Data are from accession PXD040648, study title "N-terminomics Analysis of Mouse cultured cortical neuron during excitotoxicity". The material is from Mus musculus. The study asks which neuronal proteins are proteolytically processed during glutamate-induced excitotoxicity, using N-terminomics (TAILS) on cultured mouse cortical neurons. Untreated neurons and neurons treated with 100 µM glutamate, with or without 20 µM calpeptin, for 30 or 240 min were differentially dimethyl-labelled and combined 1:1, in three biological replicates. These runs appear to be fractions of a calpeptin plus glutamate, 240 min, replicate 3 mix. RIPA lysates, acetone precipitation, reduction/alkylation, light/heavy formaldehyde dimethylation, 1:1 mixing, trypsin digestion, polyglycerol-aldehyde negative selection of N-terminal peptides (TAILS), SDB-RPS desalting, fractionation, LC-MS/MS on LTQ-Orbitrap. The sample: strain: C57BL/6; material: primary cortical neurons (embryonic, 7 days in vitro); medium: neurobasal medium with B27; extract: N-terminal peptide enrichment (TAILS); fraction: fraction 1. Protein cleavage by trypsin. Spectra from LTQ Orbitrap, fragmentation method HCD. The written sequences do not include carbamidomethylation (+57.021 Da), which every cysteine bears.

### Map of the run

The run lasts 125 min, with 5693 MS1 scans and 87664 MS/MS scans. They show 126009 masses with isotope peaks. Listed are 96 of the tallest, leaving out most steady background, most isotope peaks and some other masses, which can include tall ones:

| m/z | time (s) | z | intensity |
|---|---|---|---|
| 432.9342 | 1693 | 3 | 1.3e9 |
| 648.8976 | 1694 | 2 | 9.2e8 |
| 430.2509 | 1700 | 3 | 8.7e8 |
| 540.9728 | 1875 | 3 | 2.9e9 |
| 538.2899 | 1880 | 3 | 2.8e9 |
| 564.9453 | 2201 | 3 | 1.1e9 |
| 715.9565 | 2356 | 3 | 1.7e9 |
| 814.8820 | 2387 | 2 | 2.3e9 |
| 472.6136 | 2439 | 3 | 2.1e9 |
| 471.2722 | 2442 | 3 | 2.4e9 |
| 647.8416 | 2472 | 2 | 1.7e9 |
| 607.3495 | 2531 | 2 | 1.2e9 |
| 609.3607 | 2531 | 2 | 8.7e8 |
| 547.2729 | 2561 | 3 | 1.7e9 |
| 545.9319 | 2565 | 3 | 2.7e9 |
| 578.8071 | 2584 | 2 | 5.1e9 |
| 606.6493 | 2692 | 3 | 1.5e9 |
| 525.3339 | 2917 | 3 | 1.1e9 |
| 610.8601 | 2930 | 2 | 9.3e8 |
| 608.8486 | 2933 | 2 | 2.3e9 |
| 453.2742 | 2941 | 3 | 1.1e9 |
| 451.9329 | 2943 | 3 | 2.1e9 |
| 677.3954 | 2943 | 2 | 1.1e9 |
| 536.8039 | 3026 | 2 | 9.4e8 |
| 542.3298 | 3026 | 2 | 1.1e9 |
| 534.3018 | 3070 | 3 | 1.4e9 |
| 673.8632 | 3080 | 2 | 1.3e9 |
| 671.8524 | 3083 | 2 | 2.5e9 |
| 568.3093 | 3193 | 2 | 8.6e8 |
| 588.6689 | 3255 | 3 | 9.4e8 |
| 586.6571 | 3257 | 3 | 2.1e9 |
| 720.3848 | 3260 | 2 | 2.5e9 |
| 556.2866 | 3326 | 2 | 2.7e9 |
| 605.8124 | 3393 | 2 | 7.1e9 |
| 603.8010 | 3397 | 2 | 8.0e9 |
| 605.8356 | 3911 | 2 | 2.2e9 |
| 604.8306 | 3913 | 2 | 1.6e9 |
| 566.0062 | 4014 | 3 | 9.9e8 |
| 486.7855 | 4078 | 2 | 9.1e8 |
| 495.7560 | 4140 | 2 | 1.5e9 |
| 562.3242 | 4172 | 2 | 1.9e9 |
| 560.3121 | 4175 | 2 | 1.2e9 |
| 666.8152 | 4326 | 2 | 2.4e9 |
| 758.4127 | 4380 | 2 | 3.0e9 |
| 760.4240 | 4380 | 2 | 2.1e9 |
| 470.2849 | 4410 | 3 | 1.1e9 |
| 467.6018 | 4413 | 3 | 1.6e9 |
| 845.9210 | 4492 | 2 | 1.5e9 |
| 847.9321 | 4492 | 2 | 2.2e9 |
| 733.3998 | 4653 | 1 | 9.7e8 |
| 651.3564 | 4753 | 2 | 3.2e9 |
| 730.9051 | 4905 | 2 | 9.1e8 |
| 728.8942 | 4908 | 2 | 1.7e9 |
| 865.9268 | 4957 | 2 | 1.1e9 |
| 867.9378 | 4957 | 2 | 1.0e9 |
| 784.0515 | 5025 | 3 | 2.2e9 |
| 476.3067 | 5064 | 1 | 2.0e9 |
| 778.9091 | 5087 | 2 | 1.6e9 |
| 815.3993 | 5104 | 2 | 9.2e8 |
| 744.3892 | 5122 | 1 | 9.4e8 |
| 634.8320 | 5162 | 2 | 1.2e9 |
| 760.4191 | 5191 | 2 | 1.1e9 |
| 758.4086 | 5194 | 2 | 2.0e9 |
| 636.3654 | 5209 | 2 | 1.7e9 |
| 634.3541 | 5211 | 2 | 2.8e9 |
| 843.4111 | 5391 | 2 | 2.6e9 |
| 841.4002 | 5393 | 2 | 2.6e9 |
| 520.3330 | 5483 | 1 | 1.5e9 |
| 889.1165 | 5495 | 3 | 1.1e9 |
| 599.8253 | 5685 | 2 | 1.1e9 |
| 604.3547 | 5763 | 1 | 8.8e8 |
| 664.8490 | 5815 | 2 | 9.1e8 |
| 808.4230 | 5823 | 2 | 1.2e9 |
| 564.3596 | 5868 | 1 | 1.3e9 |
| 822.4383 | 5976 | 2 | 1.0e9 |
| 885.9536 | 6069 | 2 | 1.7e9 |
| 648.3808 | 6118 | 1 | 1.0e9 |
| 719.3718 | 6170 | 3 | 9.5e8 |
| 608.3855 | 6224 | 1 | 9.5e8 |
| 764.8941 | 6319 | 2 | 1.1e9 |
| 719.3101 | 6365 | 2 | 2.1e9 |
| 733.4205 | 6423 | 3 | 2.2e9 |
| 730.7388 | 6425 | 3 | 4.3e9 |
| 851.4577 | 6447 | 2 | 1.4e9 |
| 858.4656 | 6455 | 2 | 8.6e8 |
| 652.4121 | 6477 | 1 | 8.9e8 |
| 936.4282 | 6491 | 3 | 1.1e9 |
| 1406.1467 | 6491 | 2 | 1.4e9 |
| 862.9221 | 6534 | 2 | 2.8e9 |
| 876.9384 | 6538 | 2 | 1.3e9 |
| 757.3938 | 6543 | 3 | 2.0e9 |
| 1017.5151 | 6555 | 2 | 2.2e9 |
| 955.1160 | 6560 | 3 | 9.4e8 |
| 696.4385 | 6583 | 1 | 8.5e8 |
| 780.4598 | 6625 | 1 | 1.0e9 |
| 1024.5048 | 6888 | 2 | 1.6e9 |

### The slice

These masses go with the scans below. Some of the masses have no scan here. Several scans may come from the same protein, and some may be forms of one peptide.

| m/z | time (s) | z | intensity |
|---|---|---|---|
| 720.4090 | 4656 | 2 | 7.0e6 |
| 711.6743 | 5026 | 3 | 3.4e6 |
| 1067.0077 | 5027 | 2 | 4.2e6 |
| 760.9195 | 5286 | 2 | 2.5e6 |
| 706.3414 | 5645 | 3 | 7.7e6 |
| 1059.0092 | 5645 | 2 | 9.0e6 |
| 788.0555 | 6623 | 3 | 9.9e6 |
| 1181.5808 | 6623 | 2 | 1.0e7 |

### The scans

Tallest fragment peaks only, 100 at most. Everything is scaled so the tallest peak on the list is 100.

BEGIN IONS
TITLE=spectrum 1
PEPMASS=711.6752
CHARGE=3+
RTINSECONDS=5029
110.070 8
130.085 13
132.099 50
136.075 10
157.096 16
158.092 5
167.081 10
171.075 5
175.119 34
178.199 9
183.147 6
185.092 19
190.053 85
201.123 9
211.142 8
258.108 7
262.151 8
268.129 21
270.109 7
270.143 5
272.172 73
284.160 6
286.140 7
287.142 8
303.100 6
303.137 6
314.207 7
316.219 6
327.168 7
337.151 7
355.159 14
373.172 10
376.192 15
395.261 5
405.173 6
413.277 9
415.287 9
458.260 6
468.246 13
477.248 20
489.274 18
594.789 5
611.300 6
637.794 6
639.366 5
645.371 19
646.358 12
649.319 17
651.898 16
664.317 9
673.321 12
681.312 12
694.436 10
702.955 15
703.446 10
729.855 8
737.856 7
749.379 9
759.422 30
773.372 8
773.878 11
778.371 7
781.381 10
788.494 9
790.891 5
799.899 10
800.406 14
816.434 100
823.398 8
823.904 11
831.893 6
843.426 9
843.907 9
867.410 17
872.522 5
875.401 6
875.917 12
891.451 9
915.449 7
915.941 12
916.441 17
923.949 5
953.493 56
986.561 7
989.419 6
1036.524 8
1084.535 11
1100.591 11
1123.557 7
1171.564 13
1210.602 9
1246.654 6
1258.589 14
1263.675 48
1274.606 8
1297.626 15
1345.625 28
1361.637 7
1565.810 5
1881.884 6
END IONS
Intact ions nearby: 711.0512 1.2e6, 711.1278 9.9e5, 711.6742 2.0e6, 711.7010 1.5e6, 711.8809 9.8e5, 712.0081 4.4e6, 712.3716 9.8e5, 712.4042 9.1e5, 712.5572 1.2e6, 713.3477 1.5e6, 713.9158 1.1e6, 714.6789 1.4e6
Best match: [Acetyl]-M[Oxidation]LPSTSLSSSMHGNGVLNSR (confidence 99%)
From: Protein unc-50 homolog (Unc50, Q9CQ61)
Peak labels: {"110.07": "imm(H)", "157.10": "GV internal", "158.09": "y1-NH3+", "167.08": "PS-H2O internal", "175.12": "y1+", "183.15": "LP-CO internal", "185.09": "PS internal", "190.05": "b1+", "201.12": "SL internal", "211.14": "LP internal", "262.15": "y2+", "268.13": "PST-H2O internal", "286.14": "PST internal", "303.14": "b2+", "373.17": "PSTS internal", "376.19": "y3+", "468.25": "y9-H2O++", "477.25": "y9++", "489.27": "y4+", "611.30": "b6-CH4SO+", "645.37": "y6+", "664.32": "y13-H2O++", "673.32": "y13++", "729.86": "y14++", "759.42": "y7+", "773.37": "y15++", "773.88": "y15++ isotope", "816.43": "y8+", "823.90": "y16++", "867.41": "y17++", "875.40": "b8+", "915.94": "y18++", "916.44": "y18++ isotope", "953.49": "y9+", "1084.54": "y10+", "1171.56": "y11+", "1258.59": "y12+", "1345.63": "y13+"}

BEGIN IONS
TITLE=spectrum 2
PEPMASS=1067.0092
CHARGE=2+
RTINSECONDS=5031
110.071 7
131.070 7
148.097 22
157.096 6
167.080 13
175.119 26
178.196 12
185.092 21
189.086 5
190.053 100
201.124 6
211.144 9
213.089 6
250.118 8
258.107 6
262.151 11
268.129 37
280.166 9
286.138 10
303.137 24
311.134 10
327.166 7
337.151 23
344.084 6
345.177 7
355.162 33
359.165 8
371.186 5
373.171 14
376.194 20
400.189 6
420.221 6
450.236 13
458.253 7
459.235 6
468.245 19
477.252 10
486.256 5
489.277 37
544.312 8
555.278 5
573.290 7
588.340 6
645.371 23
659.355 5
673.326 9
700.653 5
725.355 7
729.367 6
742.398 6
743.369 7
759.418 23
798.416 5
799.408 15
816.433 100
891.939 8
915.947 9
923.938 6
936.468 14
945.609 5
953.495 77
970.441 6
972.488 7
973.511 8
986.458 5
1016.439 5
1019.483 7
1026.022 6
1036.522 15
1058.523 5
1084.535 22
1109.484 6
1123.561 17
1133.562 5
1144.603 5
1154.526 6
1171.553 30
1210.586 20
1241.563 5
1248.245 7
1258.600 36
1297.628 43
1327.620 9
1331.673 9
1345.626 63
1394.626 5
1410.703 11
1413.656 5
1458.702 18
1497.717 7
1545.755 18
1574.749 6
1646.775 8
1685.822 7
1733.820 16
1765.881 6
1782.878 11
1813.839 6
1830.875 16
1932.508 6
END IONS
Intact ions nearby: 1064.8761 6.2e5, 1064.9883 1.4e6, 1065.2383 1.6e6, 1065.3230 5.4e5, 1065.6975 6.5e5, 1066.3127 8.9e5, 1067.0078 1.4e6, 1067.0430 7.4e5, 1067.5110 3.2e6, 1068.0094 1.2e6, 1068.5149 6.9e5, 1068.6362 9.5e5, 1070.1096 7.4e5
The same neutral mass as scan 1, in a different charge state and at about the same time. Recurring here: that scan's y8+, y9+, y10+, y11+, y12+, y13+, y13++ and y18++.
Best match: [Acetyl]-M[Oxidation]LPSTSLSSSMHGNGVLNSR (confidence 99%)
From: Protein unc-50 homolog (Unc50, Q9CQ61)
Peak labels: {"110.07": "imm(H)", "157.10": "GV internal", "167.08": "PS-H2O internal", "175.12": "y1+", "185.09": "PS internal", "189.09": "ST internal", "190.05": "b1+", "201.12": "SL internal", "211.14": "LP internal", "262.15": "y2+", "268.13": "PST-H2O internal", "286.14": "PST internal", "303.14": "b2+", "359.17": "y3-NH3+", "373.17": "PSTS internal", "376.19": "y3+", "400.19": "b3+", "486.26": "PSTSL internal", "489.28": "y4+", "573.29": "PSTSLS internal", "588.34": "y5+", "645.37": "y6+", "673.33": "y13++", "742.40": "y7-NH3+", "759.42": "y7+", "798.42": "y8-H2O+", "799.41": "y8-NH3+", "816.43": "y8+", "915.95": "y18++", "936.47": "y9-NH3+", "953.50": "y9+", "972.49": "y19++", "1084.54": "y10+", "1154.53": "y11-NH3+", "1171.55": "y11+", "1241.56": "y12-NH3+", "1258.60": "y12+", "1327.62": "y13-H2O+", "1345.63": "y13+", "1458.70": "y14+", "1545.76": "y15+", "1646.78": "y16+", "1733.82": "y17+", "1813.84": "y18-NH3+", "1830.88": "y18+"}

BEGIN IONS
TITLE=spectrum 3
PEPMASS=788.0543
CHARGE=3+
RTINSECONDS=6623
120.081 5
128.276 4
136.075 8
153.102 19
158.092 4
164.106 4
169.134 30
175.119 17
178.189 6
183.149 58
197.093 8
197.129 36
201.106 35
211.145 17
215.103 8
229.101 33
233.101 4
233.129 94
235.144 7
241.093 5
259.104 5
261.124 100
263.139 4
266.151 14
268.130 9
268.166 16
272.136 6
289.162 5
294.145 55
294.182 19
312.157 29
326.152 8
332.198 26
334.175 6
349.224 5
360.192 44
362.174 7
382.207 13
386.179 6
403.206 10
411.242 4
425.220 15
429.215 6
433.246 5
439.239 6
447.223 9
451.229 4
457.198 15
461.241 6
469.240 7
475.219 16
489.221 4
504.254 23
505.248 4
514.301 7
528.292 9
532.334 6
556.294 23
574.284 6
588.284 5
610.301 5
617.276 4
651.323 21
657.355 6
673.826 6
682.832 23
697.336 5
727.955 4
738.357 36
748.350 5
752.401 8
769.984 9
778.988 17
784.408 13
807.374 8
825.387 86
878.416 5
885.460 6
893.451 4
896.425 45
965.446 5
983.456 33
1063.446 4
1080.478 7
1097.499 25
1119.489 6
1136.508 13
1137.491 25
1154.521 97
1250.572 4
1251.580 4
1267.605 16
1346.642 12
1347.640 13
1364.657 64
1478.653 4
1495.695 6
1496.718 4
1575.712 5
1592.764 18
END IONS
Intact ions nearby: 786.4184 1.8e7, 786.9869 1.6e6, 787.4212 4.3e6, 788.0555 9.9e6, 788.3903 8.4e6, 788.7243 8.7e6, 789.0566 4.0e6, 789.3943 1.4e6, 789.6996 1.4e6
Best match: [Acetyl]-ATPYVPVPMPIGNSASSFTNNR (confidence 99%)
From: Sorting nexin-16 (Snx16, Q8C080)
Peak labels: {"120.08": "imm(F)", "136.08": "imm(Y)", "158.09": "y1-NH3+", "169.13": "VP-CO internal", "175.12": "y1+", "183.15": "PI-CO internal", "197.09": "b2-H2O+", "197.13": "VP internal", "201.11": "PM-CO internal", "211.15": "PI internal", "215.10": "b2+", "229.10": "PM internal", "233.13": "PY-CO internal", "235.14": "YV-CO internal", "241.09": "GNS-H2O internal", "259.10": "GNS internal", "261.12": "PY internal", "263.14": "YV internal", "268.17": "PIG internal", "272.14": "y2-NH3+", "289.16": "y2+", "294.15": "b3-H2O+", "294.18": "PVP internal", "312.16": "b3+", "326.15": "PMP internal", "360.19": "PYV internal", "362.17": "TPY internal", "382.21": "PIGN internal", "386.18": "y3-NH3+", "403.21": "y3+", "425.22": "PVPM internal", "439.24": "PMPI internal", "447.22": "a4+", "461.24": "TPYV internal", "469.24": "PIGNS internal", "475.22": "b4+", "504.25": "y4+", "574.28": "b5+", "610.30": "PMPIGN internal", "651.32": "y5+", "673.83": "y13-H2O++", "682.83": "y13++", "738.36": "y6+", "748.35": "y14++", "752.40": "b7-H2O+", "807.37": "y7-H2O+", "825.39": "y7+", "878.42": "y8-H2O+", "896.43": "y8+", "965.45": "y9-H2O+", "983.46": "y9+", "1080.48": "y10-NH3+", "1097.50": "y10+", "1136.51": "y11-H2O+", "1137.49": "y11-NH3+", "1154.52": "y11+", "1250.57": "y12-NH3+", "1251.58": "y12-NH3+ isotope", "1267.61": "y12+", "1346.64": "y13-H2O+", "1347.64": "y13-NH3+", "1364.66": "y13+", "1495.70": "y14+", "1575.71": "y15-NH3+", "1592.76": "y15+"}

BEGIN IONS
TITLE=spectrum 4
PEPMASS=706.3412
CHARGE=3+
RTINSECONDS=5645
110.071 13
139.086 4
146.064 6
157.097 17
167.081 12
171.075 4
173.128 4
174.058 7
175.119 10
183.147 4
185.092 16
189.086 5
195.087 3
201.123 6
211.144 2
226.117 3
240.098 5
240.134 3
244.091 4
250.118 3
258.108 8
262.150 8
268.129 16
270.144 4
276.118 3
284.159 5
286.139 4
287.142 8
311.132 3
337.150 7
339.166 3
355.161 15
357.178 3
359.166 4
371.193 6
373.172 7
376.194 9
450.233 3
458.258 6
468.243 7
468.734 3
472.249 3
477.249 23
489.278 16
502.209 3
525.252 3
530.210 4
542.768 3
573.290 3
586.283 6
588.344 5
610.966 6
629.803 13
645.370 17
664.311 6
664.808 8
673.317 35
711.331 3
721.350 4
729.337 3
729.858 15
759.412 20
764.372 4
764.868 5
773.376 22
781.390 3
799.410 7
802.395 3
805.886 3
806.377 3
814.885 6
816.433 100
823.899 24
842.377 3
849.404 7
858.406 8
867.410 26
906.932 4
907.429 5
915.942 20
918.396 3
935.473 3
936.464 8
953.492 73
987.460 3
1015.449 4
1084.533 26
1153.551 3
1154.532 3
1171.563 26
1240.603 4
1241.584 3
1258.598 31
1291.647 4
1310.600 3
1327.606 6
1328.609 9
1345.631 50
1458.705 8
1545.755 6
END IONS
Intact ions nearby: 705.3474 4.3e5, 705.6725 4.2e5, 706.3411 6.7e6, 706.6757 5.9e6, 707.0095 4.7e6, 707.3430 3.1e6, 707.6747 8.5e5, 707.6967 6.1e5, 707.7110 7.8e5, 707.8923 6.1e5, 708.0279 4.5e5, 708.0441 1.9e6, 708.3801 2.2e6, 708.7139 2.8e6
Relative to scan 1, this peptide measures about 16.00 Da lighter. The peaks in common include that scan's y12+, y13+, y13++, y14++, y15++, y16++, y17++ and y18++. Moved by the same mass: scan 1's b2+ to 287.14.
Best match: [Acetyl]-MLPSTSLSSSMHGNGVLNSR (confidence 99%)
From: Protein unc-50 homolog (Unc50, Q9CQ61)
Peak labels: {"110.07": "imm(H)", "146.06": "a1+", "157.10": "GV internal", "167.08": "PS-H2O internal", "171.08": "ST-H2O internal", "173.13": "SL-CO internal", "174.06": "b1+", "175.12": "y1+", "183.15": "LP-CO internal", "185.09": "PS internal", "189.09": "ST internal", "195.09": "HG internal", "201.12": "SL internal", "211.14": "LP internal", "258.11": "STS-H2O internal", "262.15": "y2+", "268.13": "PST-H2O internal", "276.12": "STS internal", "286.14": "PST internal", "287.14": "b2+", "359.17": "y3-NH3+", "373.17": "PSTS internal", "376.19": "y3+", "468.24": "y9-H2O++", "468.73": "y9-NH3++", "472.25": "y4-NH3+", "477.25": "y9++", "489.28": "y4+", "542.77": "y10++", "573.29": "PSTSLS internal", "586.28": "y11++", "588.34": "y5+", "610.97": "y18+++", "629.80": "y12++", "645.37": "y6+", "664.31": "y13-H2O++", "664.81": "y13-NH3++", "673.32": "y13++", "721.35": "y14-NH3++", "729.86": "y14++", "759.41": "y7+", "764.37": "y15-H2O++", "764.87": "y15-NH3++", "773.38": "y15++", "799.41": "y8-NH3+", "816.43": "y8+", "823.90": "y16++", "858.41": "y17-H2O++", "867.41": "y17++", "906.93": "y18-H2O++", "907.43": "y18-NH3++", "915.94": "y18++", "935.47": "y9-H2O+", "936.46": "y9-NH3+", "953.49": "y9+", "1084.53": "y10+", "1153.55": "y11-H2O+", "1154.53": "y11-NH3+", "1171.56": "y11+", "1258.60": "y12+", "1327.61": "y13-H2O+", "1328.61": "y13-NH3+", "1345.63": "y13+", "1458.71": "y14+", "1545.76": "y15+"}

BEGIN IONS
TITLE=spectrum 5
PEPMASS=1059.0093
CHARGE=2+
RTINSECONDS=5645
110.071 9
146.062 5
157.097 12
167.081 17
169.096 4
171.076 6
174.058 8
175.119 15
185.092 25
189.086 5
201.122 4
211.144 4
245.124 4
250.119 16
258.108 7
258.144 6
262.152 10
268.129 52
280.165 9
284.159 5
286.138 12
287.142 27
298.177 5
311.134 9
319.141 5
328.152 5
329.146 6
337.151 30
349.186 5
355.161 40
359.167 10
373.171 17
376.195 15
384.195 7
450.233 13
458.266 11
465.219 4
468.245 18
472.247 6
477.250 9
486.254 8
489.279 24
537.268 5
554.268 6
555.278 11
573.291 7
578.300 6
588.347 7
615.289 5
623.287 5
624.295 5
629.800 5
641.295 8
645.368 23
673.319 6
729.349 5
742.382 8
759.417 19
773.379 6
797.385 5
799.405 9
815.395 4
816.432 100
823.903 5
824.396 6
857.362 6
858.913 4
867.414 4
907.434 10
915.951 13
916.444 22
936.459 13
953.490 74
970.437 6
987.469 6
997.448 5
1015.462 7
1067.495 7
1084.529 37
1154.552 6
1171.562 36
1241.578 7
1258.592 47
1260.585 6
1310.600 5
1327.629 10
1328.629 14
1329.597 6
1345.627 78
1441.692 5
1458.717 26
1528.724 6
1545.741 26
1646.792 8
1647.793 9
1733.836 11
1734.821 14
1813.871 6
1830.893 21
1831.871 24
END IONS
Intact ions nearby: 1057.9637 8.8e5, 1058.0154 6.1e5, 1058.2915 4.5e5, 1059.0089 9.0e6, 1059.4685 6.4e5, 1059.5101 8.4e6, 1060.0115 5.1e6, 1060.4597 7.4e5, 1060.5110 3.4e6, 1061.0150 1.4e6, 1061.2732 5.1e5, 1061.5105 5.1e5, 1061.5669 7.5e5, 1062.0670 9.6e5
The same neutral mass as scan 4, in a different charge state and at about the same time. The peaks in common include that scan's y13+, y13++, y14+, y15+, y15++, y16++, y17++ and y18++.
Best match: [Acetyl]-MLPSTSLSSSMHGNGVLNSR (confidence 99%)
From: Protein unc-50 homolog (Unc50, Q9CQ61)
Peak labels: {"110.07": "imm(H)", "146.06": "a1+", "157.10": "GV internal", "167.08": "PS-H2O internal", "171.08": "ST-H2O internal", "174.06": "b1+", "175.12": "y1+", "185.09": "PS internal", "189.09": "ST internal", "201.12": "SL internal", "211.14": "LP internal", "245.12": "y2-NH3+", "262.15": "y2+", "268.13": "PST-H2O internal", "280.17": "LPS-H2O internal", "286.14": "PST internal", "287.14": "b2+", "298.18": "LPS internal", "359.17": "y3-NH3+", "373.17": "PSTS internal", "376.20": "y3+", "384.20": "b3+", "472.25": "y4-NH3+", "486.25": "PSTSL internal", "489.28": "y4+", "554.27": "b5-H2O+", "573.29": "PSTSLS internal", "588.35": "y5+", "629.80": "y12++", "641.30": "b6-H2O+", "645.37": "y6+", "673.32": "y13++", "742.38": "y7-NH3+", "759.42": "y7+", "773.38": "y15++", "799.41": "y8-NH3+", "815.40": "y16-NH3++", "816.43": "y8+", "823.90": "y16++", "858.91": "y17-NH3++", "867.41": "y17++", "907.43": "y18-NH3++", "915.95": "y18++", "936.46": "y9-NH3+", "953.49": "y9+", "1015.46": "b10-H2O+", "1067.50": "y10-NH3+", "1084.53": "y10+", "1154.55": "y11-NH3+", "1171.56": "y11+", "1241.58": "y12-NH3+", "1258.59": "y12+", "1327.63": "y13-H2O+", "1328.63": "y13-H2O+ isotope", "1345.63": "y13+", "1441.69": "y14-NH3+", "1458.72": "y14+", "1528.72": "y15-NH3+", "1545.74": "y15+", "1646.79": "y16+", "1647.79": "y16+ isotope", "1733.84": "y17+", "1813.87": "y18-NH3+", "1830.89": "y18+"}

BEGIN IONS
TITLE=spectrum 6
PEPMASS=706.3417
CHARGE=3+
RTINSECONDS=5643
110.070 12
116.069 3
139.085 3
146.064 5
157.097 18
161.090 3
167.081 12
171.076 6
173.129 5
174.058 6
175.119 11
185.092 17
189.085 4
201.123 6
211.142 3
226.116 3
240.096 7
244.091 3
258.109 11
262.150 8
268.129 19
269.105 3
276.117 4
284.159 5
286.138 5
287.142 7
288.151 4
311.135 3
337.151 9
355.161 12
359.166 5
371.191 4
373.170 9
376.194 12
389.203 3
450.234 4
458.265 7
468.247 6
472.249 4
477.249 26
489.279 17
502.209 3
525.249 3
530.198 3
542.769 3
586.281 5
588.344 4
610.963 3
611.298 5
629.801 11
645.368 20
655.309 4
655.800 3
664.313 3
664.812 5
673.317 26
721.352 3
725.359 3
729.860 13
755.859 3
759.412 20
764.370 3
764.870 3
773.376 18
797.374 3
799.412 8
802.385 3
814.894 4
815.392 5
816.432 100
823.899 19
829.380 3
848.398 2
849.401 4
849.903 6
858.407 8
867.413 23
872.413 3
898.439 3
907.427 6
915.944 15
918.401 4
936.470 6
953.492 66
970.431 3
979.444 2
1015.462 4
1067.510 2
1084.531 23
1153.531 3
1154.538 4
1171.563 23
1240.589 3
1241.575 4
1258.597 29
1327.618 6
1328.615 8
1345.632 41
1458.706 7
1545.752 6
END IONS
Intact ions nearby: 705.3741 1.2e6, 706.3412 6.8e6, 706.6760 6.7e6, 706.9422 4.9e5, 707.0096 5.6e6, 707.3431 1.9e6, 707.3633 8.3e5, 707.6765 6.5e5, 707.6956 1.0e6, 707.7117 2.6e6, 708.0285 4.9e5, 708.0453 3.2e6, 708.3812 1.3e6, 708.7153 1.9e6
The same neutral mass as scan 5, at another charge and at about the same time. The peaks in common include that scan's y13+, y13++, y14+, y15+, y15++, y16++, y17++ and y18++.
Best match: [Acetyl]-MLPSTSLSSSMHGNGVLNSR (confidence 99%)
From: Protein unc-50 homolog (Unc50, Q9CQ61)
Peak labels: {"110.07": "imm(H)", "146.06": "a1+", "157.10": "GV internal", "167.08": "PS-H2O internal", "173.13": "SL-CO internal", "174.06": "b1+", "175.12": "y1+", "185.09": "PS internal", "201.12": "SL internal", "258.11": "STS-H2O internal", "262.15": "y2+", "268.13": "PST-H2O internal", "269.11": "MH internal", "276.12": "STS internal", "286.14": "PST internal", "287.14": "b2+", "359.17": "y3-NH3+", "373.17": "PSTS internal", "376.19": "y3+", "389.20": "STSL internal", "468.25": "y9-H2O++", "472.25": "y4-NH3+", "477.25": "y9++", "489.28": "y4+", "542.77": "y10++", "586.28": "y11++", "588.34": "y5+", "610.96": "y18+++", "611.30": "y18+++ isotope", "629.80": "y12++", "645.37": "y6+", "664.31": "y13-H2O++", "664.81": "y13-H2O++ isotope", "673.32": "y13++", "721.35": "y14-NH3++", "729.86": "y14++", "759.41": "y7+", "764.37": "y15-H2O++", "764.87": "y15-NH3++", "773.38": "y15++", "799.41": "y8-NH3+", "814.89": "y16-H2O++", "815.39": "y16-NH3++", "816.43": "y8+", "823.90": "y16++", "858.41": "y17-H2O++", "867.41": "y17++", "907.43": "y18-NH3++", "915.94": "y18++", "936.47": "y9-NH3+", "953.49": "y9+", "1067.51": "y10-NH3+", "1084.53": "y10+", "1154.54": "y11-NH3+", "1171.56": "y11+", "1240.59": "y12-H2O+", "1241.58": "y12-NH3+", "1258.60": "y12+", "1327.62": "y13-H2O+", "1328.62": "y13-H2O+ isotope", "1345.63": "y13+", "1458.71": "y14+", "1545.75": "y15+"}

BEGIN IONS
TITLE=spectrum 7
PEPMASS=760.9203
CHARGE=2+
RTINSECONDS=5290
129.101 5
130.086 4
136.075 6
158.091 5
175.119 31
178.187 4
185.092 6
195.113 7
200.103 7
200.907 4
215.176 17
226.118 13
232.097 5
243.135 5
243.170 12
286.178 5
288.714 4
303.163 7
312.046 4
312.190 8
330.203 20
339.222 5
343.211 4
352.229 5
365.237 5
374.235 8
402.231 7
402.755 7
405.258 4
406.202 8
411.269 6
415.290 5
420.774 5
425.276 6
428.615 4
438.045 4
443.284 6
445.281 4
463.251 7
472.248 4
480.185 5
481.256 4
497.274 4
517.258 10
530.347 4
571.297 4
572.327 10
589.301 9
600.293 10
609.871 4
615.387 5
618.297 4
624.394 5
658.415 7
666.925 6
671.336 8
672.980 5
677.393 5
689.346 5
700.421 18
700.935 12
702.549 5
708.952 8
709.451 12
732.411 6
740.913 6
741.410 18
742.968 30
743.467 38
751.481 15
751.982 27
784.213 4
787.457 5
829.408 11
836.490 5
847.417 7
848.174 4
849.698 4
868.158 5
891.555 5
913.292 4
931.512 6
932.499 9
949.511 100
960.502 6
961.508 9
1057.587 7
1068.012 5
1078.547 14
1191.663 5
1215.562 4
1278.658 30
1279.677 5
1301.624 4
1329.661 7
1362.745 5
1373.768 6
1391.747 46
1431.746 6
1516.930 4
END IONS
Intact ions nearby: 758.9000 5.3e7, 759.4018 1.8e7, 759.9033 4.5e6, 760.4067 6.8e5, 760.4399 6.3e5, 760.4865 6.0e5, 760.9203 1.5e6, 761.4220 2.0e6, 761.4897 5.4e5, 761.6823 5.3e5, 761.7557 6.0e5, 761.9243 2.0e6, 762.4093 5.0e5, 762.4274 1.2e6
Best match: [Dimethyl]-TLSLEPGASLYVSR (confidence 40%)
From: Sorting nexin-16 (Snx16, Q8C080), if the peptide is right
Peak labels: {"130.09": "b1+", "136.08": "imm(Y)", "158.09": "y1-NH3+", "175.12": "y1+", "215.18": "a2+", "226.12": "PGA internal", "243.17": "b2+", "312.19": "b3-H2O+", "330.20": "b3+", "343.21": "y3-H2O+", "415.29": "a4+", "425.28": "b4-H2O+", "443.28": "b4+", "463.25": "SLYV internal", "572.33": "b5+", "589.30": "PGASLY internal", "949.51": "y9+", "1078.55": "y10+", "1278.66": "y12+", "1391.75": "y13+"}

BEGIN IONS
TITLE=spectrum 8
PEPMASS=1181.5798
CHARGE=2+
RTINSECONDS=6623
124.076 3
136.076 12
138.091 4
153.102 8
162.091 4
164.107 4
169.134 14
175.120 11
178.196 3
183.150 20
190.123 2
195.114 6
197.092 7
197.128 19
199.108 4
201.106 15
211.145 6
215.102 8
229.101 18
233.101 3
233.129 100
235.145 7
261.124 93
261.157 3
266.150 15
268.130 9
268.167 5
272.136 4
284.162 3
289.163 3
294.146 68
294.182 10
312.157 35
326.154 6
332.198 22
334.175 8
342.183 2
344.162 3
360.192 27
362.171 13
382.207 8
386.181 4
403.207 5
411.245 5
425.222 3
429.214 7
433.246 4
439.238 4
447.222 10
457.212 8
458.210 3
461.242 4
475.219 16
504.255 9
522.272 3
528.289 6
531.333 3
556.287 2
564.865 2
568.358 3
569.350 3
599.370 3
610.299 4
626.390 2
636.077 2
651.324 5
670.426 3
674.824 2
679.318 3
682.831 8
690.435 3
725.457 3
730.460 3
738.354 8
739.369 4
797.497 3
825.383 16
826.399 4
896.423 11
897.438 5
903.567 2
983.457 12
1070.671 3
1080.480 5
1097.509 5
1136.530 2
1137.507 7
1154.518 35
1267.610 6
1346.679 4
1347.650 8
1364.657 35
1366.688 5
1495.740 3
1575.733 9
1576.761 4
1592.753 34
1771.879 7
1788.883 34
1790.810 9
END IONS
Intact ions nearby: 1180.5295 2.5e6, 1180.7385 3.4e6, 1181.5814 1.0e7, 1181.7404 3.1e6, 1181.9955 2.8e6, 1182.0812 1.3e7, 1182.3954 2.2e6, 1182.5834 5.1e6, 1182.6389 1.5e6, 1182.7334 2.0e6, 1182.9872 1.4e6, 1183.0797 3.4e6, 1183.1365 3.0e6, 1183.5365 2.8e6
The same neutral mass as scan 3, at another charge and at about the same time. The peaks in common include scan 3's y8+, y9+, y10+, y11+, y12+, y13+, y13++ and y15+.
Best match: [Acetyl]-ATPYVPVPMPIGNSASSFTNNR (confidence 99%)
From: Sorting nexin-16 (Snx16, Q8C080)
Peak labels: {"136.08": "imm(Y)", "169.13": "VP-CO internal", "175.12": "y1+", "183.15": "PI-CO internal", "197.09": "b2-H2O+", "197.13": "VP internal", "199.11": "TP internal", "201.11": "PM-CO internal", "211.15": "PI internal", "215.10": "b2+", "229.10": "PM internal", "233.13": "PY-CO internal", "261.12": "PY internal", "268.17": "PIG internal", "272.14": "y2-NH3+", "284.16": "a3+", "289.16": "y2+", "294.15": "b3-H2O+", "294.18": "PVP internal", "312.16": "b3+", "326.15": "PMP internal", "342.18": "MPI internal", "344.16": "TPY-H2O internal", "360.19": "PYV internal", "362.17": "TPY internal", "382.21": "PIGN internal", "386.18": "y3-NH3+", "403.21": "y3+", "425.22": "PVPM internal", "439.24": "PMPI internal", "447.22": "a4+", "457.21": "b4-H2O+", "461.24": "TPYV internal", "475.22": "b4+", "504.26": "y4+", "556.29": "b5-H2O+", "610.30": "PMPIGN internal", "651.32": "y5+", "682.83": "y13++", "738.35": "y6+", "825.38": "y7+", "896.42": "y8+", "983.46": "y9+", "1080.48": "y10-NH3+", "1097.51": "y10+", "1137.51": "y11-NH3+", "1154.52": "y11+", "1267.61": "y12+", "1347.65": "y13-NH3+", "1364.66": "y13+", "1575.73": "y15-NH3+", "1592.75": "y15+", "1788.88": "y17+"}

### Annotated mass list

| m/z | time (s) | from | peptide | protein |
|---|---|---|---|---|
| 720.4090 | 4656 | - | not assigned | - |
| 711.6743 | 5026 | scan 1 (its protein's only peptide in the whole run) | [Acetyl]-M[Oxidation]LPSTSLSSSMHGNGVLNSR | Unc50 (rests on one peptide) |
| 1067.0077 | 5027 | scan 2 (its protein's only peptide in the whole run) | [Acetyl]-M[Oxidation]LPSTSLSSSMHGNGVLNSR | Unc50 (rests on one peptide) |
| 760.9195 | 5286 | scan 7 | [Dimethyl]-TLSLEPGASLYVSR (only a guess) | Snx16, if the peptide is right |
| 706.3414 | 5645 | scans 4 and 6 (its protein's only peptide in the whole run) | [Acetyl]-MLPSTSLSSSMHGNGVLNSR | Unc50 (rests on one peptide) |
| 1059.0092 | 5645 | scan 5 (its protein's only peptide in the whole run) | [Acetyl]-MLPSTSLSSSMHGNGVLNSR | Unc50 (rests on one peptide) |
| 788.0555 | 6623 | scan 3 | [Acetyl]-ATPYVPVPMPIGNSASSFTNNR | Snx16 |
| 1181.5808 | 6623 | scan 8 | [Acetyl]-ATPYVPVPMPIGNSASSFTNNR | Snx16 |